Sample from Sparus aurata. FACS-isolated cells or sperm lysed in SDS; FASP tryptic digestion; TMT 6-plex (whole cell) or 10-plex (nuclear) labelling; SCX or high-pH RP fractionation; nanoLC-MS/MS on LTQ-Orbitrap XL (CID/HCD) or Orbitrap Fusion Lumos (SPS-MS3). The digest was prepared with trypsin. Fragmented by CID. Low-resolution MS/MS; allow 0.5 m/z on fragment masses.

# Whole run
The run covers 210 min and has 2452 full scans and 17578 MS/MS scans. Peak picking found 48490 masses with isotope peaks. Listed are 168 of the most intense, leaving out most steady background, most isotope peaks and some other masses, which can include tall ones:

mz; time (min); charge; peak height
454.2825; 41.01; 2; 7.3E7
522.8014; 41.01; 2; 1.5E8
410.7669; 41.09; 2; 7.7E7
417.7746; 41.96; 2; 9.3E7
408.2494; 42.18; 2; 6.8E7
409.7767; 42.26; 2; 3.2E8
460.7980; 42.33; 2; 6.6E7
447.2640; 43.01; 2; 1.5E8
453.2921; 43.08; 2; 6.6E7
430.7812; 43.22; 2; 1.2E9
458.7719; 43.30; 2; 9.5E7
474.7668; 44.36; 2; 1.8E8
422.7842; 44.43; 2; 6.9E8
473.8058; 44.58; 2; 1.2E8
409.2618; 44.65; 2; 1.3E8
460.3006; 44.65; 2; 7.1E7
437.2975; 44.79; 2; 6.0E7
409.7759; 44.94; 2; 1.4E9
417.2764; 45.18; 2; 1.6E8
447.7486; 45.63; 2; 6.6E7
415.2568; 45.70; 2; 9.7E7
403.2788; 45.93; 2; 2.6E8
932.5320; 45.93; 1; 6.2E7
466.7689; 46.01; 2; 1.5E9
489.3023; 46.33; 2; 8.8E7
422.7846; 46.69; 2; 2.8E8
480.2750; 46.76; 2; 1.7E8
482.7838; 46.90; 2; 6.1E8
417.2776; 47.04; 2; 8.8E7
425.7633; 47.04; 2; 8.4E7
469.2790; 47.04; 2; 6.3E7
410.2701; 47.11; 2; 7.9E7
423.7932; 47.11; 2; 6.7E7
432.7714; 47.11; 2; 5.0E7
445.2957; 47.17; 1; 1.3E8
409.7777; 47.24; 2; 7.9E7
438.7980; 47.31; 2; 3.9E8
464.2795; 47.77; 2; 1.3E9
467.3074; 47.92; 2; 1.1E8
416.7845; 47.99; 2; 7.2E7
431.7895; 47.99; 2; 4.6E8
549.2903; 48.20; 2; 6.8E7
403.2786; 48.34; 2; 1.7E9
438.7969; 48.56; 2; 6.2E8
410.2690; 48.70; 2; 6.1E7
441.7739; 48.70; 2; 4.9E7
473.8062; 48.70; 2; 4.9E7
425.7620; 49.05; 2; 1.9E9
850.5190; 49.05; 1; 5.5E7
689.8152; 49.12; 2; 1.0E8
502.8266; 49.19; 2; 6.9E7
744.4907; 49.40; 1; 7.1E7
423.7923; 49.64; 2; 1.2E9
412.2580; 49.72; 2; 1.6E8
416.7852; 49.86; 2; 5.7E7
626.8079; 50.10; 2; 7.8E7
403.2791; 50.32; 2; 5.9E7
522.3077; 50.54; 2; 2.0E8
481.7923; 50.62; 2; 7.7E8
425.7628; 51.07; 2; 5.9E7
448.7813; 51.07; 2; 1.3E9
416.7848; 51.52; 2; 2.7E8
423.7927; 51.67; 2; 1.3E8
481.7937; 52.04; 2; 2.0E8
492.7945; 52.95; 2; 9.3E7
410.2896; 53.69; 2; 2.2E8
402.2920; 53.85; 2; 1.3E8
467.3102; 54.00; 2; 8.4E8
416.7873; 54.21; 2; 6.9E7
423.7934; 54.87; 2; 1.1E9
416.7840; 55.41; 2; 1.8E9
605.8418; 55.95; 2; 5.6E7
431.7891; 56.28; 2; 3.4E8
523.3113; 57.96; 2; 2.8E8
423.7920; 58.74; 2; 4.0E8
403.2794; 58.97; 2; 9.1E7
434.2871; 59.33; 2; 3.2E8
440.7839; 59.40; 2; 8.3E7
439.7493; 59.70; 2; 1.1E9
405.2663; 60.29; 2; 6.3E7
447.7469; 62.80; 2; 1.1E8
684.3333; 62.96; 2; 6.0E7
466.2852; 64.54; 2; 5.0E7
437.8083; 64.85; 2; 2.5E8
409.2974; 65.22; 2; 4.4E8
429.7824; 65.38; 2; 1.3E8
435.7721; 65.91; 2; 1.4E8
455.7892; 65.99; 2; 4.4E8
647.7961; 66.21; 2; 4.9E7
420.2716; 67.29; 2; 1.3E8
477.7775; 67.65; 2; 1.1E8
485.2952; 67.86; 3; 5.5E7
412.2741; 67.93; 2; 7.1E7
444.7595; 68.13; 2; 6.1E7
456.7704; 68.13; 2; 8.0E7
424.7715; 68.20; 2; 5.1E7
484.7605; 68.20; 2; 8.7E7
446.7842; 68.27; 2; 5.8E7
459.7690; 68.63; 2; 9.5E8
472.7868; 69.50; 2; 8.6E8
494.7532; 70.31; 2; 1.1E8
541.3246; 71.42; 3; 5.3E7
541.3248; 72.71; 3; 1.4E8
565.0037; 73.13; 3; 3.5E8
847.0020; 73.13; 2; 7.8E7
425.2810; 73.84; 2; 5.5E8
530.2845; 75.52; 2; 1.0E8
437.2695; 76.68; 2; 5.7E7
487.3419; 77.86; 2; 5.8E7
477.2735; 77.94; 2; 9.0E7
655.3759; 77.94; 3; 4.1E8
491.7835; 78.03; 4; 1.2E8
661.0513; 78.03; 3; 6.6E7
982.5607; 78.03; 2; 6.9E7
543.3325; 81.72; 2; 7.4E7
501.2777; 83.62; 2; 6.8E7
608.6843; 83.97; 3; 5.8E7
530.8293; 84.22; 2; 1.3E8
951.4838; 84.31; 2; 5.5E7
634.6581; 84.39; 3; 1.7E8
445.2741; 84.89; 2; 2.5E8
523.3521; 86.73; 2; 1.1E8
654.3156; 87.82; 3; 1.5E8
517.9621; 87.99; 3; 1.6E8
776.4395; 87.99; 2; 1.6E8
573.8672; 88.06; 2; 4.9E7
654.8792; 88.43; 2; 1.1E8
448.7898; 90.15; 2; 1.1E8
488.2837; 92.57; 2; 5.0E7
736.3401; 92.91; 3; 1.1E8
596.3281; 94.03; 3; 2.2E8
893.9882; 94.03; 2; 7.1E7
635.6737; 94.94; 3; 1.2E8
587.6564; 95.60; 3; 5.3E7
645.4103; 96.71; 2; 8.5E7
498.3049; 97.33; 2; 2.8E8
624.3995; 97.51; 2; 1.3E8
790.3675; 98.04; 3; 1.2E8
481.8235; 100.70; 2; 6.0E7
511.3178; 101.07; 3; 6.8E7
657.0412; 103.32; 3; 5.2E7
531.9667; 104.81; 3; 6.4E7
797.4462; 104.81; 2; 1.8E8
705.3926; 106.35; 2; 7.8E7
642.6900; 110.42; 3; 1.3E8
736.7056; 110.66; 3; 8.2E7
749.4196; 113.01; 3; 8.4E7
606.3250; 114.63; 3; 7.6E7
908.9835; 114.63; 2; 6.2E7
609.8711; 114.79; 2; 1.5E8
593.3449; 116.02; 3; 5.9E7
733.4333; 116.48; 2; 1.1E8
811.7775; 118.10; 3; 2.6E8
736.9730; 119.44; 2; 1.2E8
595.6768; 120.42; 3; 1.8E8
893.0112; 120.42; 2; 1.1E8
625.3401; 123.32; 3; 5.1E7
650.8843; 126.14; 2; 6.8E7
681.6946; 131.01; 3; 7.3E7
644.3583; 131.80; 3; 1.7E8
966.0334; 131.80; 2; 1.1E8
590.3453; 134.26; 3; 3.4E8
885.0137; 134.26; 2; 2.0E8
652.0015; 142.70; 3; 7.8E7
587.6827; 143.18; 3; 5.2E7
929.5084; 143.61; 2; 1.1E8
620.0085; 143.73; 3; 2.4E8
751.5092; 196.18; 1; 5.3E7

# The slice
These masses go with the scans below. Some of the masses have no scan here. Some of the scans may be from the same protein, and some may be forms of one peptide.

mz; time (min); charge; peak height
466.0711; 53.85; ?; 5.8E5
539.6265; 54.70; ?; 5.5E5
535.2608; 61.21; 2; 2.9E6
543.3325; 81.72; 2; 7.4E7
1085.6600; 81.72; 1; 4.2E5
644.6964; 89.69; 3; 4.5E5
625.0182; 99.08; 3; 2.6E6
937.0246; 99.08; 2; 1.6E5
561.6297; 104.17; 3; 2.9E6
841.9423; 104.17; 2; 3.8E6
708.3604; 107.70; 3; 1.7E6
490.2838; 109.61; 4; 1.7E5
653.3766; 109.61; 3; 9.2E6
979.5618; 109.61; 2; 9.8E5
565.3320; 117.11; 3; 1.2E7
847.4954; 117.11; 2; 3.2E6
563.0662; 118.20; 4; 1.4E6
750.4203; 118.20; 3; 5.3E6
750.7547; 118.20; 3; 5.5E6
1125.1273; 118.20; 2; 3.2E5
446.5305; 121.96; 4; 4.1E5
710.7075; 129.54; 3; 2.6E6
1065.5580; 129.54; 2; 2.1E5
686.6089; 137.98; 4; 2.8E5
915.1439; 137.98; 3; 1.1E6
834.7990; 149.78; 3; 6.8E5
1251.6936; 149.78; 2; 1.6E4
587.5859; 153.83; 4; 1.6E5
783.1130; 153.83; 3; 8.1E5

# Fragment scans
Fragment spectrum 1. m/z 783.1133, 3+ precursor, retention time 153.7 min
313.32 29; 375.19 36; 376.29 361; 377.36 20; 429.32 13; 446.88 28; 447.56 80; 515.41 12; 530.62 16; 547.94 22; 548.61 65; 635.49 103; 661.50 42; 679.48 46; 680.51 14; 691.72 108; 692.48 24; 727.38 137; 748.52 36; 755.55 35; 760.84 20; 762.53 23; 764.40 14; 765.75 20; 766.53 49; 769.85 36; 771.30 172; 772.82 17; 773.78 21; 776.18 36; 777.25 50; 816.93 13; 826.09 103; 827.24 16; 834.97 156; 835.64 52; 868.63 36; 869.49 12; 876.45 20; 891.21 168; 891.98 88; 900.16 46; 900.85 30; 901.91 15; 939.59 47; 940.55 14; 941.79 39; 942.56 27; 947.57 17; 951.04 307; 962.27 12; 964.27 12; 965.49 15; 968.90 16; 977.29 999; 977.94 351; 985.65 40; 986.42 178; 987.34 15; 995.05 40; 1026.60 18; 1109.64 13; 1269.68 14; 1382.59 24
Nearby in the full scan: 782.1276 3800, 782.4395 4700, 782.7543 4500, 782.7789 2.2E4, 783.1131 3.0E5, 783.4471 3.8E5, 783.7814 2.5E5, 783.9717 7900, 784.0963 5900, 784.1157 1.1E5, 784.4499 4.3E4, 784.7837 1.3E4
Plausible peptides:
1) [TMT6plex]-AVELLLASNEIAQSMTAK[TMT6plex] (99%)
Source protein: 2-amino-3-ketobutyrate coenzyme A ligase, mitochondrial (GCAT, A0A671YMF8)
Fragment matches:
376.29 y1
377.36 y1 iso1
447.56 y2
548.61 y3
635.49 b10^2+
679.48 y4
680.51 y4 iso1
691.72 b11^2+
727.38 b12^2+
748.52 y5-H2O
755.55 b5
766.53 y5
777.25 parent-H2O^3+
826.09 b14-H2O^2+
834.97 b14^2+
868.63 b6
869.49 b6 iso1
939.59 b7
940.55 b7 iso1
951.04 b16^2+
977.94 b17-H2O^2+
986.42 b17^2+

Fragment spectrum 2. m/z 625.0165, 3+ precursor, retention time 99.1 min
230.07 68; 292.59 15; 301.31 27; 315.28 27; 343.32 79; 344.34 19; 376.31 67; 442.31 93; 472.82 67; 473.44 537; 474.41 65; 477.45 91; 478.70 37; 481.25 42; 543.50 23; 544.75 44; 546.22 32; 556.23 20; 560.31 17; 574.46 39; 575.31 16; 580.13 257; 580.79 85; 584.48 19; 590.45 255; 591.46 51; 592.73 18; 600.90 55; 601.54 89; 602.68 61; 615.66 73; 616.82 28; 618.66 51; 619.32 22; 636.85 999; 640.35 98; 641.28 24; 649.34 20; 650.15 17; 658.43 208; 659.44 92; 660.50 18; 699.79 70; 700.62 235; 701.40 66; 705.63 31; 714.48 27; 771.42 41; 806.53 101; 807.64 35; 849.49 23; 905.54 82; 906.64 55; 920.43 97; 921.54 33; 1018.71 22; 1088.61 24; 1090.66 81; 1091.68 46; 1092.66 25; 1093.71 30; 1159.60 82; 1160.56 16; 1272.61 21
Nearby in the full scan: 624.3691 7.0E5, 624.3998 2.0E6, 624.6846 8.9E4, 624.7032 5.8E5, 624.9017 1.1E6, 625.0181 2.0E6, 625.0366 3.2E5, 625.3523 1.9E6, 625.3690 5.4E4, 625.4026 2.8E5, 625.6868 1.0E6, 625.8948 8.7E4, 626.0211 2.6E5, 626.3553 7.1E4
Plausible peptides:
1) [TMT6plex]-FVDEEAPAAIQPK[TMT6plex] (99%)
Source protein: Dolichyl-diphosphooligosaccharide--protein glycosyltransferase subunit 2 (RPN2, A0A671Z421)
Fragment matches:
301.31 y3^2+
376.31 y1
473.44 y2
474.41 y2 iso1
477.45 y7^2+
544.75 b8^2+
580.13 b9^2+
601.54 y3
636.85 b10^2+
714.48 y4
849.49 b5
920.43 b6
921.54 b6 iso1
1088.61 b8
1159.60 b9
1160.56 b9 iso1
1272.61 b10

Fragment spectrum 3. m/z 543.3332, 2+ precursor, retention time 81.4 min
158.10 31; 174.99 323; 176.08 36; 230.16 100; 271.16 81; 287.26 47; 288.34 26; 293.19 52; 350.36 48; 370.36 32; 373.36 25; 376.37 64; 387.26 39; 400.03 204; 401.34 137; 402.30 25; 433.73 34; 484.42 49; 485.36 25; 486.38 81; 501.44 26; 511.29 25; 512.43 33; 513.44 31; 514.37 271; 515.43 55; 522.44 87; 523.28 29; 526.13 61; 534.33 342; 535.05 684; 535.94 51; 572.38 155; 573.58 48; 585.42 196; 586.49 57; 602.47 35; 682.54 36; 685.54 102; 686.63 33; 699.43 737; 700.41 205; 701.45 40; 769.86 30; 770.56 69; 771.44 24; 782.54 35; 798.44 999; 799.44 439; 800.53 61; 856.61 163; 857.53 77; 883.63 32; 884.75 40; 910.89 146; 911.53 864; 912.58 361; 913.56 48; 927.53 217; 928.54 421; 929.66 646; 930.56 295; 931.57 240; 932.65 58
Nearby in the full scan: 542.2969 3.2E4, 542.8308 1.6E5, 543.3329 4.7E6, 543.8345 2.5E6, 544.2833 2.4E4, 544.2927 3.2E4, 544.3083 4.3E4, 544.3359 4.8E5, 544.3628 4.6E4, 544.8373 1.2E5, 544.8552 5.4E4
Plausible peptides:
1) [TMT6plex]-GNLANVIR (95%)
Source protein: ADP/ATP translocase (si:dkey-251i10.1, A0A671YVT8)
Fragment matches:
158.10 y1-NH3
174.99 y1
271.16 y2-NH3
287.26 b1
370.36 y3-NH3
373.36 a2
387.26 y3
401.34 b2
402.30 b2 iso1
486.38 a3
501.44 y4
514.37 b3
515.43 b3 iso1
534.33 parent-H2O^2+
572.38 y5
585.42 b4
586.49 b4 iso1
682.54 b5-NH3
685.54 y6
686.63 y6 iso1
699.43 b5
700.41 b5 iso1
782.54 y7-NH3
798.44 b6
883.63 a7
911.53 b7
912.58 b7 iso1

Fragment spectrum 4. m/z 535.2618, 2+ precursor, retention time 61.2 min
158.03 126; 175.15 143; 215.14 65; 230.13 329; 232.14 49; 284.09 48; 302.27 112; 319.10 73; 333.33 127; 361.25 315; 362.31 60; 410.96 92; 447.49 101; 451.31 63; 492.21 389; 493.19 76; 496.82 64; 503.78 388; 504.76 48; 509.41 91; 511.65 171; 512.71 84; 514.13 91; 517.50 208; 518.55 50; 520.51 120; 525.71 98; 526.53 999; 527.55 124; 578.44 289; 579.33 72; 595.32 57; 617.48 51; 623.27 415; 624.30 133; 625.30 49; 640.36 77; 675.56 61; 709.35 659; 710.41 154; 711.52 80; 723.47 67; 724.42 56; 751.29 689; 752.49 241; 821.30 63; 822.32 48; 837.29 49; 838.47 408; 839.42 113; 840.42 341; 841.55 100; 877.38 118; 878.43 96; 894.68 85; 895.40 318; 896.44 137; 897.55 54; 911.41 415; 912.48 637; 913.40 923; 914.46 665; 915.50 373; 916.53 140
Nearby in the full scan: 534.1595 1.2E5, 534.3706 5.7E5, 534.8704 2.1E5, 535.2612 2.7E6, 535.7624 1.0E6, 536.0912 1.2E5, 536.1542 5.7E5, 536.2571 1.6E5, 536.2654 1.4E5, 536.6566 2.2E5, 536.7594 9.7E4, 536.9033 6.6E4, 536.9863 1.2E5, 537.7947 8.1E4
Plausible peptides:
1) [TMT6plex]-MMMQSGR (90%)
Source protein: ADP/ATP translocase (si:dkey-251i10.1, A0A671YVT8)
Fragment matches:
158.03 y1-NH3
175.15 y1
232.14 y2
319.10 y3
333.33 a1
361.25 b1
362.31 b1 iso1
492.21 b2
493.19 b2 iso1
526.53 parent-H2O^2+
578.44 y5
579.33 y5 iso1
595.32 a3
623.27 b3
624.30 b3 iso1
709.35 y6
710.41 y6 iso1
723.47 a4
751.29 b4
752.49 b4 iso1
821.30 b5-NH3
838.47 b5
839.42 b5 iso1
877.38 b6-H2O
895.40 b6
896.44 b6 iso1

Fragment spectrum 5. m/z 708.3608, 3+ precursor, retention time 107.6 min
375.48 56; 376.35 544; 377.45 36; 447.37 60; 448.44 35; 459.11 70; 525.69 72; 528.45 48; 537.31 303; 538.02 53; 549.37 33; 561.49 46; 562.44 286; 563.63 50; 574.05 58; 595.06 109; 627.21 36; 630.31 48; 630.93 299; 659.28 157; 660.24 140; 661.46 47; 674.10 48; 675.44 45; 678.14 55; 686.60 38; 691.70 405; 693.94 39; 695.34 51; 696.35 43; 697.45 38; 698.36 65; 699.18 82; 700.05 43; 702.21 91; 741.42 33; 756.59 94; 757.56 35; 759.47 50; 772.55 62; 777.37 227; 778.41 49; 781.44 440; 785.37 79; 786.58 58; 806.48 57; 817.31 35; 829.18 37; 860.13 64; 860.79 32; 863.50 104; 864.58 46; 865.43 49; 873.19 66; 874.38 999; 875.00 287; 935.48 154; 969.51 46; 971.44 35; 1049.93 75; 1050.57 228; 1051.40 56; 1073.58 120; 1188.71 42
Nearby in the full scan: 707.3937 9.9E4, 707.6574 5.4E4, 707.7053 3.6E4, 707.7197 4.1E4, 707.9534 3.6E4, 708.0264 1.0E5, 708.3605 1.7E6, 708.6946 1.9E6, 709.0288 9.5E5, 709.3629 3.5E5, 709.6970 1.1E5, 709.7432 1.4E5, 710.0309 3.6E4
Plausible peptides:
1) [TMT6plex]-M[Oxidation]ATEVSADPLGDEWK[TMT6plex] (99%)
Source protein: 40S ribosomal protein S6 (RPS6, A0A671WV63)
Fragment matches:
376.35 y1
377.45 y1 iso1
537.31 y7^2+
549.37 b3
562.44 y2
563.63 y2 iso1
595.06 y8^2+
659.28 b11^2+
759.47 b5-H2O
777.37 b5
778.41 b5 iso1
781.44 b13^2+
806.48 y4
863.50 y5
874.38 b14^2+ or y14^2+
935.48 b7
1050.57 b8
1051.40 b8 iso1
1073.58 y7
1188.71 y8

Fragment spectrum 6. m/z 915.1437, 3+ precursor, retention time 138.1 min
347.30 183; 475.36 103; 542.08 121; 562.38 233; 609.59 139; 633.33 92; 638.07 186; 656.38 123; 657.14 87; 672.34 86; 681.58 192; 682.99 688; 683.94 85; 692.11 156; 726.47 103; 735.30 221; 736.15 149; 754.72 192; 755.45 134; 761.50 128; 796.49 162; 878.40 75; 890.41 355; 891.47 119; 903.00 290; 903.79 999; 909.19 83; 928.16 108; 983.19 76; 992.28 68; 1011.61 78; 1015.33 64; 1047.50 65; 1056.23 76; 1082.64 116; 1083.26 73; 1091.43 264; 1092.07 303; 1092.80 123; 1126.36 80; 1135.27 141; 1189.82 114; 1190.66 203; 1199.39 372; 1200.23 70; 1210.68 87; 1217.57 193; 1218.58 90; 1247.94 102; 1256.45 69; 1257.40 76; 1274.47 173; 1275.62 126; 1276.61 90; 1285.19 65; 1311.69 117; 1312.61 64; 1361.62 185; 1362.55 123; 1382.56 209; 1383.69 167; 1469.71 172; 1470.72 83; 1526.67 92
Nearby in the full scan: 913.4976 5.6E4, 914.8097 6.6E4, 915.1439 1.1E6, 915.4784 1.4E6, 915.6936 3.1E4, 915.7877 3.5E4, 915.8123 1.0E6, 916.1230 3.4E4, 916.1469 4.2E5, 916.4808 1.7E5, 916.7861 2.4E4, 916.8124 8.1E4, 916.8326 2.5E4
Plausible peptides:
1) [TMT6plex]-LLNLLSQAQTASGPMVEQASQDGR (99%)
Source protein: Apolipoprotein A-II (apoa2, A0A671WM58)
Fragment matches:
347.30 y3
475.36 y4
562.38 y5
633.33 y6
638.07 y12^2+
672.34 y13-H2O^2+
681.58 y13^2+
726.47 b12-H2O^2+
735.30 b12^2+
761.50 y7
796.49 b5
878.40 b15^2+
890.41 y8
891.47 y8 iso1
909.19 parent-H2O^3+
983.19 b17-H2O^2+
992.28 b17^2+
1011.61 b7
1056.23 b18^2+
1082.64 b8
1092.07 b19^2+
1126.36 b20-H2O^2+
1135.27 b20^2+
1199.39 b21^2+
1210.68 b9
1217.57 y11
1218.58 y11 iso1
1274.47 y12
1275.62 y12 iso1
1285.19 b23^2+
1311.69 b10
1312.61 b10 iso1
1361.62 y13
1362.55 y13 iso1
1469.71 b12
1470.72 b12 iso1
1526.67 b13

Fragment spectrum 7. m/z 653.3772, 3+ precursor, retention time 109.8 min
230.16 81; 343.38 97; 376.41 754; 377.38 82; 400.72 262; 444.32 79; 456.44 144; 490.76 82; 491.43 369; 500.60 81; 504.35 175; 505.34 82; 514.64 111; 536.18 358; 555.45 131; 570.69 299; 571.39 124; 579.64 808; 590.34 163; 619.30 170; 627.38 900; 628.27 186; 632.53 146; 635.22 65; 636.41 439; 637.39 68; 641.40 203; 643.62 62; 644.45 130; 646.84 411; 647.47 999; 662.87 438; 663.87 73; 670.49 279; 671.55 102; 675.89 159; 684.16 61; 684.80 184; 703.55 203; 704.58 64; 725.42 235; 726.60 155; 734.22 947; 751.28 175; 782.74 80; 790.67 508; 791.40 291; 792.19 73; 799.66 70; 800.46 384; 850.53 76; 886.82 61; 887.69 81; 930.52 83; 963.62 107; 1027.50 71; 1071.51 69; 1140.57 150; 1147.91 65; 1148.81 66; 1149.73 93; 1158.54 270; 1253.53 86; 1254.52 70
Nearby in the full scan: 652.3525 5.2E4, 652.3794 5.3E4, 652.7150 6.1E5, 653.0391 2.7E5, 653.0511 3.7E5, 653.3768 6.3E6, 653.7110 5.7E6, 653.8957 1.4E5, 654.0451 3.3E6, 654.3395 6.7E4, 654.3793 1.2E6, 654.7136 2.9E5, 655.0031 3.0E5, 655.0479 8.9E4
Plausible peptides:
1) [TMT6plex]-VATALGEEASPLVDK[TMT6plex] (99%)
Source protein: Apolipoprotein A-II (apoa2, A0A671WM58)
Fragment matches:
376.41 y1
377.38 y1 iso1
444.32 y6^2+
491.43 y2
579.64 b10^2+
590.34 y3
647.47 parent-H2O^3+
703.55 y4
704.58 y4 iso1
734.22 b13^2+
800.46 y5
887.69 y6
1071.51 b9
1158.54 b10

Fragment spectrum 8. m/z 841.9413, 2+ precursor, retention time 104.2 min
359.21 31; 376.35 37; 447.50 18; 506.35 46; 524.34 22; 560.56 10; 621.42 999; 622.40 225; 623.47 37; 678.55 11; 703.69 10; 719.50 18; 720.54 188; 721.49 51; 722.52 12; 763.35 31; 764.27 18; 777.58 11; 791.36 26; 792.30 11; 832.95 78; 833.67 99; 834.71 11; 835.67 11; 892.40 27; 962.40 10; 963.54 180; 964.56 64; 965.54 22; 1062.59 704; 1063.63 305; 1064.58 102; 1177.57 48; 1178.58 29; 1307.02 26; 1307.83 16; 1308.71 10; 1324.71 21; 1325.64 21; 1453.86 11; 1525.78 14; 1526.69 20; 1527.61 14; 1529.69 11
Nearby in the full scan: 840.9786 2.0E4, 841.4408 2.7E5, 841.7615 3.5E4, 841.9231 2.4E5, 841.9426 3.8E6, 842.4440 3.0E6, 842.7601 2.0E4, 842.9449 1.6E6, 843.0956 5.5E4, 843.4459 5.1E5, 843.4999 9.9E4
Plausible peptides:
1) [TMT6plex]-EFN[Deamidated]GLGDC[Carbamidomethyl]LAK[TMT6plex] (99%)
Source protein: ADP/ATP translocase (si:dkey-251i10.1, A0A671YVT8)
Fragment matches:
376.35 y1
506.35 b2
621.42 b3
622.40 b3 iso1
720.54 y4
721.49 y4 iso1
763.35 a5
791.36 b5
792.30 b5 iso1
832.95 parent-H2O^2+
892.40 y6
963.54 b7
964.56 b7 iso1
1062.59 y8
1063.63 y8 iso1
1177.57 y9
1178.58 y9 iso1
1324.71 y10
1325.64 y10 iso1

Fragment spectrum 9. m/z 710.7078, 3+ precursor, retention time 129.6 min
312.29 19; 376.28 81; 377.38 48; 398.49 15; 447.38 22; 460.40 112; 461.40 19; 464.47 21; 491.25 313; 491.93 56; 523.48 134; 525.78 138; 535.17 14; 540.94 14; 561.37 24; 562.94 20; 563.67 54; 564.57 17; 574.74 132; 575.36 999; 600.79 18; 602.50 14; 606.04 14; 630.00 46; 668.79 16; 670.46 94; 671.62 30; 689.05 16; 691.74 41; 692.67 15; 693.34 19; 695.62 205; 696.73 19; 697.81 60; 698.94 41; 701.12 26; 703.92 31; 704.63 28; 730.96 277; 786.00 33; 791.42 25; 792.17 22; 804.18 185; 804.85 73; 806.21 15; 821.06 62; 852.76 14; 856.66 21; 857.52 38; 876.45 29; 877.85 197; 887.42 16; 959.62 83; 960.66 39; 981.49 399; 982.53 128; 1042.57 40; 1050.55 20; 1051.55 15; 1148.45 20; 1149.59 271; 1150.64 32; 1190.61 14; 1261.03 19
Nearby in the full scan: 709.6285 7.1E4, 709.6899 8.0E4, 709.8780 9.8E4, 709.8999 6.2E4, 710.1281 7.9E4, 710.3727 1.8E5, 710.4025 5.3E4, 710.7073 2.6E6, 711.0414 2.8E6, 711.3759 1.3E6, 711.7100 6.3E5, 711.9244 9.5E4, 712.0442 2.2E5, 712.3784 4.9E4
Plausible peptides:
1) [TMT6plex]-ESSPEQYVPDVFFK[TMT6plex] (99%)
Source protein: Nuclear protein localization protein 4 homolog (NPLOC4, A0A671XHQ0)
Fragment matches:
376.28 y1
491.25 y6^2+
523.48 y2
525.78 b7^2+
575.36 b8^2+
670.46 y3
671.62 y3 iso1
730.96 b11^2+
804.18 b12^2+
877.85 b13^2+ or y13-H2O^2+
981.49 y6
982.53 y6 iso1
1050.55 b7
1051.55 b7 iso1
1149.59 b8
1150.64 b8 iso1

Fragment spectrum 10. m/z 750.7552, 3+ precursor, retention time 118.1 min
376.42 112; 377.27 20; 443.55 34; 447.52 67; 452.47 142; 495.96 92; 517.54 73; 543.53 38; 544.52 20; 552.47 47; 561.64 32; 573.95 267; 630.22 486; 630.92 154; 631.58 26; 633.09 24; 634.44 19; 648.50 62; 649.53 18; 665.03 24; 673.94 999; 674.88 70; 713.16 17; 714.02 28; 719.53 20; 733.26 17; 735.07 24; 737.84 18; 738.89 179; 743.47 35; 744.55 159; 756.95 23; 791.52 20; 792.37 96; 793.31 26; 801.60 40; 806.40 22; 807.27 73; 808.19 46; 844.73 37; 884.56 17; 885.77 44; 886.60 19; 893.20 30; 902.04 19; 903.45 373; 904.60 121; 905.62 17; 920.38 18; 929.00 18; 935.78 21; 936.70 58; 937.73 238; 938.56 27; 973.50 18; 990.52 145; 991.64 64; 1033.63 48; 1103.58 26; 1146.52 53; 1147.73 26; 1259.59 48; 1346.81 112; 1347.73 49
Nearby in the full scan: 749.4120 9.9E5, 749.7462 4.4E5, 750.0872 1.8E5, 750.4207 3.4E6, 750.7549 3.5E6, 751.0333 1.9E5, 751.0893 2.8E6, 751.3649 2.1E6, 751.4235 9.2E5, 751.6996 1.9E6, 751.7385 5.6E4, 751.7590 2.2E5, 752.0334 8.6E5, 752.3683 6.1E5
Plausible peptides:
1) [TMT6plex]-ASGQAFELILSPSASNAK[TMT6plex] isolated at M+1 (99%)
Source protein: Stathmin (STMN1, A0A671W6H9)
Fragment matches:
376.42 y1
377.27 y1 iso1
447.52 y2
452.47 y7^2+
495.96 y8^2+
552.47 y9^2+
573.95 b9^2+
630.22 b10^2+
648.50 y4
649.53 y4 iso1
673.94 b11^2+
744.55 parent-H2O^3+
756.95 b13-H2O^2+
791.52 b6
792.37 b14-H2O^2+
801.60 b14^2+
806.40 y6
903.45 y7
904.60 y7 iso1
937.73 b17^2+
990.52 y8
991.64 y8 iso1
1033.63 b8
1103.58 y9
1146.52 b9
1259.59 b10
1346.81 b11
1347.73 b11 iso1

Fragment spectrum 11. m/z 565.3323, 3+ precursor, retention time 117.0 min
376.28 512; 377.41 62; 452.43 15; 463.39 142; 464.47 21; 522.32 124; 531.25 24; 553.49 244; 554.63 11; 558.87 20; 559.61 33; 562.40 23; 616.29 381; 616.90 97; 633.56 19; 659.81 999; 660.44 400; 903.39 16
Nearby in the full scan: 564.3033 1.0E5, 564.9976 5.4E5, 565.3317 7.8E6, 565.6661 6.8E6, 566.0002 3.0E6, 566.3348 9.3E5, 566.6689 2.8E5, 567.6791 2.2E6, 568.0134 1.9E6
Plausible peptides:
1) [TMT6plex]-DFLAGGISAAVSK[TMT6plex] (99%)
Source protein: ADP/ATP translocase (si:dkey-251i10.1, A0A671YVT8)
Fragment matches:
376.28 y1
377.41 y1 iso1
463.39 y2
464.47 y2 iso1
522.32 b9-H2O^2+
531.25 b9^2+
559.61 parent-H2O^3+
562.40 y3
616.29 b11^2+
659.81 b12^2+
903.39 b7

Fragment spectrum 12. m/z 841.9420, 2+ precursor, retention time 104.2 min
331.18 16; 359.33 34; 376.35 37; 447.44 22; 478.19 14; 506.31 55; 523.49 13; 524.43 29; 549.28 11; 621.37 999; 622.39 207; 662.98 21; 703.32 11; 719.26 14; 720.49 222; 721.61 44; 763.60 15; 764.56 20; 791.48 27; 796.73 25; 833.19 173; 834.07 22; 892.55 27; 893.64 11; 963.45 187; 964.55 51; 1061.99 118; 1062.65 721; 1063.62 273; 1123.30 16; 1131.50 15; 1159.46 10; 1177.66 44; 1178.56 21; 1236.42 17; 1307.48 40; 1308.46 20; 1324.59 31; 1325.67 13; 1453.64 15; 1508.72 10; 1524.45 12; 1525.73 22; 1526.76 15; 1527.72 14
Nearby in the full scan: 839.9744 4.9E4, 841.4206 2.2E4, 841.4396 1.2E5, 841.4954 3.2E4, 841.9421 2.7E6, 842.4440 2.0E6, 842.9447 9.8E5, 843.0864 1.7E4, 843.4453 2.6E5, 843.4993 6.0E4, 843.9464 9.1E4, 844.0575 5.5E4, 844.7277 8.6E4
Same precursor as scan 8 and at about the same time. Recurring here: scan 8's b5, b7, y1, y4, y6, y8, y9 and y10.
Plausible peptides:
1) [TMT6plex]-EFN[Deamidated]GLGDC[Carbamidomethyl]LAK[TMT6plex] (98%)
Source protein: ADP/ATP translocase (si:dkey-251i10.1, A0A671YVT8)
Fragment matches:
376.35 y1
447.44 y2
506.31 b2
621.37 b3
622.39 b3 iso1
662.98 y10^2+
720.49 y4
721.61 y4 iso1
791.48 b5
833.19 parent-H2O^2+
892.55 y6
893.64 y6 iso1
963.45 b7
964.55 b7 iso1
1062.65 y8
1063.62 y8 iso1
1177.66 y9
1178.56 y9 iso1
1324.59 y10
1325.67 y10 iso1

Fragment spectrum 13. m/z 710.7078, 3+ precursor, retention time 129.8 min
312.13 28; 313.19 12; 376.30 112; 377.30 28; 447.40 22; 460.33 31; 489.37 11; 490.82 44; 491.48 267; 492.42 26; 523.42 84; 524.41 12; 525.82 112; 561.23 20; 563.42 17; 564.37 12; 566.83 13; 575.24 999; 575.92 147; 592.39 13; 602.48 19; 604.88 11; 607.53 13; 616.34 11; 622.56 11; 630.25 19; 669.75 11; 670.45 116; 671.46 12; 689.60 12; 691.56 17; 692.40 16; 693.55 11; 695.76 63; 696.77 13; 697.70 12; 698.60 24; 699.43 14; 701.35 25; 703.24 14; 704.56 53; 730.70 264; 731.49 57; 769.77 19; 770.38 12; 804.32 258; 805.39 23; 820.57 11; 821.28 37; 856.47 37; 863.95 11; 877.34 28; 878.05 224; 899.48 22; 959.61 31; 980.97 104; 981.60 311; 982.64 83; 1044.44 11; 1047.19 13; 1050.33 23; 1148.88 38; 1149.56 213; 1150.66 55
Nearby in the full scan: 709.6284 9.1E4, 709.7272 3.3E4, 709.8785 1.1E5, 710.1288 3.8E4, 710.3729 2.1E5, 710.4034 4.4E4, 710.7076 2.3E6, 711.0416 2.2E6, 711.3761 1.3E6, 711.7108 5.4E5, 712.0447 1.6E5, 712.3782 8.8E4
The same precursor as scan 9 and at about the same time. The peaks in common include that scan's b8^2+, b11^2+, b12^2+, y1, y2, y3, y6 and y6^2+.
Plausible peptides:
1) [TMT6plex]-ESSPEQYVPDVFFK[TMT6plex] (99%)
Source protein: Nuclear protein localization protein 4 homolog (NPLOC4, A0A671XHQ0)
Fragment matches:
376.30 y1
377.30 y1 iso1
491.48 y6^2+
523.42 y2
524.41 y2 iso1
525.82 b7^2+
575.24 b8^2+
670.45 y3
671.46 y3 iso1
730.70 b11^2+
804.32 b12^2+
981.60 y6
982.64 y6 iso1
1149.56 b8
1150.66 b8 iso1

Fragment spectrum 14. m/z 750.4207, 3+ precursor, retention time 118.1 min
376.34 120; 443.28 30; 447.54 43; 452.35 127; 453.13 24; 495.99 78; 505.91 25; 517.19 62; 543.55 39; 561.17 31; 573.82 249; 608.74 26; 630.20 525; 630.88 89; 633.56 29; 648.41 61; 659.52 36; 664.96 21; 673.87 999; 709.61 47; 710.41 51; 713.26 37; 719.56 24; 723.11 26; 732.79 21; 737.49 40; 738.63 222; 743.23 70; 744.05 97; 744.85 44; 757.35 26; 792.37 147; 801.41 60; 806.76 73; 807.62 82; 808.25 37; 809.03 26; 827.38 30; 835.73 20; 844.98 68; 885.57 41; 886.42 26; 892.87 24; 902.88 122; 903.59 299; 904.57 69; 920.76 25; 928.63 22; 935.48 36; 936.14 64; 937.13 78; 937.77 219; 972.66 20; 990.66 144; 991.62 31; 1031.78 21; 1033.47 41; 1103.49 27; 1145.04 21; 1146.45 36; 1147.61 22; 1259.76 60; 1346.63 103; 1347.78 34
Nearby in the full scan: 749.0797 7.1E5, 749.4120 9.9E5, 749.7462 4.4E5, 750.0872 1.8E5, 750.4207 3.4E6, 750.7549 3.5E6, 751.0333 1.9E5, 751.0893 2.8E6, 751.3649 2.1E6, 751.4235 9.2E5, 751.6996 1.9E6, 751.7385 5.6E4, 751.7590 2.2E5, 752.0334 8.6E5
Plausible peptides:
1) [TMT6plex]-ASGQAFELILSPSASNAK[TMT6plex] (99%)
Source protein: Stathmin (STMN1, A0A671W6H9)
Fragment matches:
376.34 y1
452.35 y7^2+
573.82 b9^2+
630.20 b10^2+
648.41 y4
673.87 b11^2+
719.56 y5
792.37 b14-H2O^2+
844.98 b15^2+
885.57 y7-H2O
886.42 y7-H2O iso1
902.88 y15^2+
903.59 y7
904.57 y7 iso1
937.77 b17^2+
972.66 y8-H2O
990.66 y8
991.62 y8 iso1
1259.76 b10

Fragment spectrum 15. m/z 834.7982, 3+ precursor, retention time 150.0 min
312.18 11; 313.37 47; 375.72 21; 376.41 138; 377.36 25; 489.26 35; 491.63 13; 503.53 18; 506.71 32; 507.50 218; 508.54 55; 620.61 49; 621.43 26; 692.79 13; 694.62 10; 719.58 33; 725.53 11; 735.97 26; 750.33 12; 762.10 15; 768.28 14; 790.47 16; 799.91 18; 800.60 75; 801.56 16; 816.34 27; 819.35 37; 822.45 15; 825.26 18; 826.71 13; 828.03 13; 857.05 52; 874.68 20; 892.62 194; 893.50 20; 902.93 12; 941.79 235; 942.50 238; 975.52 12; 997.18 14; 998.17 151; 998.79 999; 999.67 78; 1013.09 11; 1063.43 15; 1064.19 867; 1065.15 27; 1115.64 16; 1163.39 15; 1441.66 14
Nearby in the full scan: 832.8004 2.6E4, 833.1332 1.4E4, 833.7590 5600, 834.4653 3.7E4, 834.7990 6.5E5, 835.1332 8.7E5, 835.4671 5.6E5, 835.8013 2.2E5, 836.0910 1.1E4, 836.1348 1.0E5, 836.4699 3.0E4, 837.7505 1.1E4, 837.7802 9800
Plausible peptides:
1) [TMT6plex]-SGEPVTAEDLGVSGALAVLMK[TMT6plex] (90%)
Source protein: Monofunctional C1-tetrahydrofolate synthase, mitochondrial (MTHFD1L, A0A671WI27)
Fragment matches:
376.41 y1
377.36 y1 iso1
507.50 y2
508.54 y2 iso1
620.61 y3
621.43 y3 iso1
719.58 y4
800.60 b6
801.56 b6 iso1
857.05 b16^2+
892.62 b17^2+
942.50 b18^2+
998.79 b19^2+
1064.19 b20^2+

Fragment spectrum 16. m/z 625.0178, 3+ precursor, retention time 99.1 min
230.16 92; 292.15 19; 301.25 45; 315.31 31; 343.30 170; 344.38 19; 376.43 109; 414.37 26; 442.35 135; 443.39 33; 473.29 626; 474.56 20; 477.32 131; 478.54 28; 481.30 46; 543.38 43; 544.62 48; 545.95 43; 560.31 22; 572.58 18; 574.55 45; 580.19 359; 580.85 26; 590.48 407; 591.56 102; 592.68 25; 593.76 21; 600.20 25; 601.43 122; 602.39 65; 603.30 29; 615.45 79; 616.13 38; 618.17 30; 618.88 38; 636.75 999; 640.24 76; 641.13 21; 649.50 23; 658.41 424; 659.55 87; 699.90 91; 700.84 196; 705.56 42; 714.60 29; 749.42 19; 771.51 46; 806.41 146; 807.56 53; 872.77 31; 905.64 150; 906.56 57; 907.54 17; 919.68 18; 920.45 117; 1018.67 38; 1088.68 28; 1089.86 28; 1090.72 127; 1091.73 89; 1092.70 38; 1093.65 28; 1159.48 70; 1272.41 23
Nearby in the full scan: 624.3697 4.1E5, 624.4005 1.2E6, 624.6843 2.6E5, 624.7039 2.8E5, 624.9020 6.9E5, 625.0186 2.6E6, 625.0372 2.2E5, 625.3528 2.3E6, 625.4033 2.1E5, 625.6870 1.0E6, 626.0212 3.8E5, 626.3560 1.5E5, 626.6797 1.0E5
Same precursor as scan 2 and at about the same time. The peaks in common include scan 2's b9^2+, b10^2+, y1, y2, y3, y3^2+, y4 and y7^2+.
Plausible peptides:
1) [TMT6plex]-FVDEEAPAAIQPK[TMT6plex] (99%)
Source protein: Dolichyl-diphosphooligosaccharide--protein glycosyltransferase subunit 2 (RPN2, A0A671Z421)
Fragment matches:
301.25 y3^2+
376.43 y1
473.29 y2
477.32 y7^2+
580.19 b9^2+
601.43 y3
636.75 b10^2+
700.84 b11^2+
714.60 y4
920.45 b6
1088.68 b8
1159.48 b9

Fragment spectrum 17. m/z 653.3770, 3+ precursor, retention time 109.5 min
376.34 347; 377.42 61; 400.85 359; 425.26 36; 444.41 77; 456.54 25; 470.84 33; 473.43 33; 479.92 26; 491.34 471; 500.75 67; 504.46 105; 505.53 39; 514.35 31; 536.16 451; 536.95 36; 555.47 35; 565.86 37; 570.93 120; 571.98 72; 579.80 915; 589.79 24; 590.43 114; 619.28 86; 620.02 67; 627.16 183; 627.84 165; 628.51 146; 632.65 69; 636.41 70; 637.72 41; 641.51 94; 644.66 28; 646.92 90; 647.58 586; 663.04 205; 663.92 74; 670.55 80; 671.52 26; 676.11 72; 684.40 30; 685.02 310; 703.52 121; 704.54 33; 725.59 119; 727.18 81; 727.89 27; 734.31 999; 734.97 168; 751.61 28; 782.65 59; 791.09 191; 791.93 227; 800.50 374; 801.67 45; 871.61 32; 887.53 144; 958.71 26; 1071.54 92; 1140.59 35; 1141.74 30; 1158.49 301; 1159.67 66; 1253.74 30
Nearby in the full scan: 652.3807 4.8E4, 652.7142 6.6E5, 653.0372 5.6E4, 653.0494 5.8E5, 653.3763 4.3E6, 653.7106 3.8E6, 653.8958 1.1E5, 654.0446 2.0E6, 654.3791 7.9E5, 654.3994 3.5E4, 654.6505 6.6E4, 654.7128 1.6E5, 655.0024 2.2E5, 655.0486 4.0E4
The same precursor as scan 7 and at about the same time. Shared peaks include scan 7's b13^2+, y1, y2, y3, y4, y5, y6 and y6^2+.
Plausible peptides:
1) [TMT6plex]-VATALGEEASPLVDK[TMT6plex] (99%)
Source protein: Apolipoprotein A-II (apoa2, A0A671WM58)
Fragment matches:
376.34 y1
377.42 y1 iso1
400.85 y5^2+
444.41 y6^2+
479.92 y7^2+
491.34 y2
500.75 b8^2+
536.16 b9^2+
570.93 b10-H2O^2+
579.80 b10^2+
590.43 y3
619.28 b11-H2O^2+
628.51 b11^2+ or y10-H2O^2+
647.58 parent-H2O^3+
685.02 b12^2+
703.52 y4
704.54 y4 iso1
725.59 b13-H2O^2+
734.31 b13^2+
791.93 b14^2+
800.50 y5
801.67 y5 iso1
871.61 b7
887.53 y6
958.71 y7
1071.54 b9
1140.59 b10-H2O
1141.74 b10-H2O iso1
1158.49 b10
1159.67 b10 iso1

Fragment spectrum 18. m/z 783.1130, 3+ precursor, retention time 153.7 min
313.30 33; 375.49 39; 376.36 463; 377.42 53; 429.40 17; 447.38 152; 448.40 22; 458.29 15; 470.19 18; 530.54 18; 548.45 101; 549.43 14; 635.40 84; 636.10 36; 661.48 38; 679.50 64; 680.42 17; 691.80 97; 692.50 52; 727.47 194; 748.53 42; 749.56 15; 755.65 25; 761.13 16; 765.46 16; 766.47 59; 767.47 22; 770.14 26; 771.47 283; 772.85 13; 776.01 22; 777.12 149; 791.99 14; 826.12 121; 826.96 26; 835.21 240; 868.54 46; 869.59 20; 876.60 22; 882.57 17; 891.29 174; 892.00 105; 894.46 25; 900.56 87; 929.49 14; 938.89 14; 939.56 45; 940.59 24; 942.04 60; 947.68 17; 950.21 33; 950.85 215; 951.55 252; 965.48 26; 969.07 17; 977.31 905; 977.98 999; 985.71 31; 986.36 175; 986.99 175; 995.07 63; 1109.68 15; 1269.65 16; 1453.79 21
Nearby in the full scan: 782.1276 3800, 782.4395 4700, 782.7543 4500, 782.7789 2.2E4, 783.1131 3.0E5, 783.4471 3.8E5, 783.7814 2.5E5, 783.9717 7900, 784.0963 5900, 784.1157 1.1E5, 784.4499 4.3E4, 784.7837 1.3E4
Same precursor as scan 1 and at about the same time. The peaks in common include that scan's b14^2+, b16^2+, b17^2+, y1, y2, y3, y4 and y5.
Plausible peptides:
1) [TMT6plex]-AVELLLASNEIAQSMTAK[TMT6plex] (99%)
Source protein: 2-amino-3-ketobutyrate coenzyme A ligase, mitochondrial (GCAT, A0A671YMF8)
Fragment matches:
376.36 y1
377.42 y1 iso1
447.38 y2
448.40 y2 iso1
548.45 y3
549.43 y3 iso1
635.40 b10^2+
679.50 y4
680.42 y4 iso1
691.80 b11^2+
727.47 b12^2+
748.53 y5-H2O
749.56 y5-H2O iso1
755.65 b5
766.47 y5
767.47 y5 iso1
777.12 parent-H2O^3+
826.12 b14-H2O^2+
835.21 b14^2+
868.54 b6
869.59 b6 iso1
876.60 y6-H2O
894.46 y6
900.56 b15^2+
939.56 b7
940.59 b7 iso1
942.04 b16-H2O^2+
950.85 b16^2+
977.98 b17-H2O^2+
986.36 b17^2+
1453.79 b12

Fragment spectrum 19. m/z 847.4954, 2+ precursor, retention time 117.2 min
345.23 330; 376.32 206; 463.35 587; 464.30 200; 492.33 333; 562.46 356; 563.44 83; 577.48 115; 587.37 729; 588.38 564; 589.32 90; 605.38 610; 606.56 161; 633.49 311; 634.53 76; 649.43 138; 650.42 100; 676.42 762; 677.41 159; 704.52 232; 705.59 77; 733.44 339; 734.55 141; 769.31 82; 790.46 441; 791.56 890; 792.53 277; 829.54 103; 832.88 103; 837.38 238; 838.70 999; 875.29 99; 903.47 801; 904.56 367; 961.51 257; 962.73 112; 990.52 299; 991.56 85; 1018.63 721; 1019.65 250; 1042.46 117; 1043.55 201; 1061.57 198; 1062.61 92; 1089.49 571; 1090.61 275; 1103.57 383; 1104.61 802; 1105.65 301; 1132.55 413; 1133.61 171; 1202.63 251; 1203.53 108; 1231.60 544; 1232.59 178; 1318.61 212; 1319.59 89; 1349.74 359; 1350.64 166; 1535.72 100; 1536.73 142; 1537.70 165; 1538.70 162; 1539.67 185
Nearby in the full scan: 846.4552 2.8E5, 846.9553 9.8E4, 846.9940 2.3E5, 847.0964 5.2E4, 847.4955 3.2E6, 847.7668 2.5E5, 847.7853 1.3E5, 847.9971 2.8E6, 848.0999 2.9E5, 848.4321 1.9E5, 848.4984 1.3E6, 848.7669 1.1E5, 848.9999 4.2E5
The same neutral mass as scan 11, at another charge and at about the same time. Shared peaks include that scan's b7, y1, y2 and y3.
Plausible peptides:
1) [TMT6plex]-DFLAGGISAAVSK[TMT6plex] (99%)
Source protein: ADP/ATP translocase (si:dkey-251i10.1, A0A671YVT8)
Fragment matches:
345.23 b1
376.32 y1
463.35 y2
492.33 b2
562.46 y3
563.44 y3 iso1
577.48 a3
587.37 b3-H2O
605.38 b3
606.56 b3 iso1
633.49 y4
634.53 y4 iso1
676.42 b4
677.41 b4 iso1
704.52 y5
705.59 y5 iso1
733.44 b5
734.55 b5 iso1
790.46 b6
791.56 y6
792.53 y6 iso1
838.70 parent-H2O^2+
903.47 b7
904.56 y7
961.51 y8
990.52 b8
991.56 b8 iso1
1018.63 y9
1019.65 y9 iso1
1043.55 b9-H2O
1061.57 b9
1062.61 b9 iso1
1089.49 y10
1090.61 y10 iso1
1132.55 b10
1133.61 b10 iso1
1202.63 y11
1203.53 y11 iso1
1231.60 b11
1232.59 b11 iso1
1318.61 b12
1319.59 b12 iso1
1349.74 y12
1350.64 y12 iso1

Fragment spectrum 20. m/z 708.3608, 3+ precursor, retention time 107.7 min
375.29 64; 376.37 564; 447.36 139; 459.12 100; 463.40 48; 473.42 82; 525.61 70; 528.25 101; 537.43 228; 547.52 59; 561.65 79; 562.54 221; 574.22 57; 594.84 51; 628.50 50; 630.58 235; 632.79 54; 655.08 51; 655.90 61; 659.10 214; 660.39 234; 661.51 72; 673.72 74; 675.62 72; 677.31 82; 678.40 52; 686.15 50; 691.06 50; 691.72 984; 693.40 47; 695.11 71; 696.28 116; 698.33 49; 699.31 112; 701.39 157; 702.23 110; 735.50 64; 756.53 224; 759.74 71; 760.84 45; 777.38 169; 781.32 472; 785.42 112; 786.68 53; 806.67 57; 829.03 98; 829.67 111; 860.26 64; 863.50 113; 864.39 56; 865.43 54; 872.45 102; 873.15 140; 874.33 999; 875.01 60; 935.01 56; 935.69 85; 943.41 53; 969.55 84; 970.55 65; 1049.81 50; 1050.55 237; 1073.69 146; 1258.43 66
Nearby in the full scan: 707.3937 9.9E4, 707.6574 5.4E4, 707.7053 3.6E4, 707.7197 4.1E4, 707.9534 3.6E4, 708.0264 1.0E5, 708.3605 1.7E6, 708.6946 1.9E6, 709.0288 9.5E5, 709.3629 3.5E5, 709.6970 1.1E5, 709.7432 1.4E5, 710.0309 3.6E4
Same precursor as scan 5 and at about the same time. The peaks in common include that scan's b8, b13^2+, y1, y2, y5, y7, y7^2+ and y8^2+.
Plausible peptides:
1) [TMT6plex]-M[Oxidation]ATEVSADPLGDEWK[TMT6plex] (99%)
Source protein: 40S ribosomal protein S6 (RPS6, A0A671WV63)
Fragment matches:
376.37 y1
537.43 y7^2+
562.54 y2
594.84 y8^2+
630.58 y9^2+
660.39 b4-H2O
661.51 b4-H2O iso1
691.72 y3
777.38 b5
781.32 b13^2+
829.67 y13-H2O^2+
863.50 y5
874.33 y14^2+ or b14^2+
935.69 b7
1050.55 b8
1073.69 y7

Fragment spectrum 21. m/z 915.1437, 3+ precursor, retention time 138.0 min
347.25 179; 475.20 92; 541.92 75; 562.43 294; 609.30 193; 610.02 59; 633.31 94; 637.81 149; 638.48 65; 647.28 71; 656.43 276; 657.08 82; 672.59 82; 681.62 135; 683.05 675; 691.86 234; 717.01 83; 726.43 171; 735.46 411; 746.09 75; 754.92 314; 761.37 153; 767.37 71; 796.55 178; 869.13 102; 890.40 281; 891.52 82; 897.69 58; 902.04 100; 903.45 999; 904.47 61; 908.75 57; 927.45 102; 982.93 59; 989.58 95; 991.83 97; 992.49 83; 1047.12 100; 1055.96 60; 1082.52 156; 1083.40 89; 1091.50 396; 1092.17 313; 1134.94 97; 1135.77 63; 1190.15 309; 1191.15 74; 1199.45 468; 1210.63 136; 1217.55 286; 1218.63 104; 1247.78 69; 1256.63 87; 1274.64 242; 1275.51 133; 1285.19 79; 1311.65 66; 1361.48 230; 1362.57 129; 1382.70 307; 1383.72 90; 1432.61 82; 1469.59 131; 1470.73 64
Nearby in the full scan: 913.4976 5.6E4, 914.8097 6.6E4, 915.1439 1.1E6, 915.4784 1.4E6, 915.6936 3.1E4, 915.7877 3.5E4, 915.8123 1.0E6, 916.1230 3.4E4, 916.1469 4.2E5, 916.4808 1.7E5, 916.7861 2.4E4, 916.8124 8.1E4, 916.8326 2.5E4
Same precursor as scan 6 and at about the same time. Recurring here: scan 6's y6, y7, y8, y11, y12, y12^2+, y13 and y13^2+.
Plausible peptides:
1) [TMT6plex]-LLNLLSQAQTASGPMVEQASQDGR (99%)
Source protein: Apolipoprotein A-II (apoa2, A0A671WM58)
Fragment matches:
347.25 y3
475.20 y4
541.92 b8^2+
562.43 y5
609.30 y11^2+
633.31 y6
637.81 y12^2+
681.62 y13^2+
717.01 y14^2+
726.43 b12-H2O^2+
735.46 b12^2+
754.92 b13-H2O^2+
761.37 y7
767.37 y15^2+
796.55 b5
869.13 b15-H2O^2+
890.40 y8
891.52 y8 iso1
927.45 b16^2+
982.93 b17-H2O^2+
989.58 y9
992.49 b17^2+
1047.12 b18-H2O^2+
1055.96 b18^2+
1082.52 b8 or b19-H2O^2+
1091.50 b19^2+
1190.15 b21-H2O^2+
1199.45 b21^2+
1210.63 b9
1217.55 y11
1218.63 y11 iso1
1247.78 b22-H2O^2+
1274.64 y12
1275.51 y12 iso1
1285.19 b23^2+
1311.65 b10
1361.48 y13
1362.57 y13 iso1
1382.70 b11
1383.72 b11 iso1
1432.61 y14

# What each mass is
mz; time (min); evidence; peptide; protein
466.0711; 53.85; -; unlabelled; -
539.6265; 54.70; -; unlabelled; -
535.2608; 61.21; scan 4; [TMT6plex]-MMMQSGR; si:dkey-251i10.1
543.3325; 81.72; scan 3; [TMT6plex]-GNLANVIR; si:dkey-251i10.1
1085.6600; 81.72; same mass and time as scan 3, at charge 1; [TMT6plex]-GNLANVIR; si:dkey-251i10.1
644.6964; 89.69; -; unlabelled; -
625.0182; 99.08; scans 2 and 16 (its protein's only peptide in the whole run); [TMT6plex]-FVDEEAPAAIQPK[TMT6plex]; RPN2 (rests on one peptide)
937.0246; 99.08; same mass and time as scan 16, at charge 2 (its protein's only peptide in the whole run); [TMT6plex]-FVDEEAPAAIQPK[TMT6plex]; RPN2 (rests on one peptide)
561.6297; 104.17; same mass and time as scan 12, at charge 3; [TMT6plex]-EFN[Deamidated]GLGDC[Carbamidomethyl]LAK[TMT6plex]; si:dkey-251i10.1
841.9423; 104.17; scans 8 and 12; [TMT6plex]-EFN[Deamidated]GLGDC[Carbamidomethyl]LAK[TMT6plex]; si:dkey-251i10.1
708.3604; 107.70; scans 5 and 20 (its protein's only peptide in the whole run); [TMT6plex]-M[Oxidation]ATEVSADPLGDEWK[TMT6plex]; RPS6 (rests on one peptide)
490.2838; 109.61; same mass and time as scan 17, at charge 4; [TMT6plex]-VATALGEEASPLVDK[TMT6plex]; apoa2
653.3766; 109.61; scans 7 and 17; [TMT6plex]-VATALGEEASPLVDK[TMT6plex]; apoa2
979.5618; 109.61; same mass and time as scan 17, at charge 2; [TMT6plex]-VATALGEEASPLVDK[TMT6plex]; apoa2
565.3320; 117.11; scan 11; [TMT6plex]-DFLAGGISAAVSK[TMT6plex]; si:dkey-251i10.1
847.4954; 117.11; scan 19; [TMT6plex]-DFLAGGISAAVSK[TMT6plex]; si:dkey-251i10.1
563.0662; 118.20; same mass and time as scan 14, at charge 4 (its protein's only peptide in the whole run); [TMT6plex]-ASGQAFELILSPSASNAK[TMT6plex]; STMN1 (rests on one peptide)
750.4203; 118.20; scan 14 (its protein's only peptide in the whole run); [TMT6plex]-ASGQAFELILSPSASNAK[TMT6plex]; STMN1 (rests on one peptide)
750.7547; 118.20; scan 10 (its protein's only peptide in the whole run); [TMT6plex]-ASGQAFELILSPSASNAK[TMT6plex] isolated at M+1; STMN1 (rests on one peptide)
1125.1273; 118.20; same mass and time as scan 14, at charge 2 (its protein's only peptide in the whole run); [TMT6plex]-ASGQAFELILSPSASNAK[TMT6plex]; STMN1 (rests on one peptide)
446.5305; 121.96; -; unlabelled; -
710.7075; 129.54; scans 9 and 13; [TMT6plex]-ESSPEQYVPDVFFK[TMT6plex]; NPLOC4
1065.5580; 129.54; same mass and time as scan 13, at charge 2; [TMT6plex]-ESSPEQYVPDVFFK[TMT6plex]; NPLOC4
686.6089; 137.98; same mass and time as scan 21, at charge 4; [TMT6plex]-LLNLLSQAQTASGPMVEQASQDGR; apoa2
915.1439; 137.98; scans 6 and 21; [TMT6plex]-LLNLLSQAQTASGPMVEQASQDGR; apoa2
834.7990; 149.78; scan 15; [TMT6plex]-SGEPVTAEDLGVSGALAVLMK[TMT6plex]; MTHFD1L
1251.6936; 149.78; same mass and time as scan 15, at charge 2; [TMT6plex]-SGEPVTAEDLGVSGALAVLMK[TMT6plex]; MTHFD1L
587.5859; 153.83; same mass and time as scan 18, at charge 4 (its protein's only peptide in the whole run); [TMT6plex]-AVELLLASNEIAQSMTAK[TMT6plex]; GCAT (rests on one peptide)
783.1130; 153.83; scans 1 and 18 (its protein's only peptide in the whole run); [TMT6plex]-AVELLLASNEIAQSMTAK[TMT6plex]; GCAT (rests on one peptide)

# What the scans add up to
- Scans 3, 4, 8, 11, 12 and 19: 4 peptides of ADP/ATP translocase (si:dkey-251i10.1, A0A671YVT8). These scans cover residues 11-23, 73-80, 153-163 and 238-244 of its 306 residues.
- Scans 6, 7, 17 and 21: 2 peptides of Apolipoprotein A-II (apoa2, A0A671WM58). These scans cover residues 77-100 and 123-137 of its 176 residues.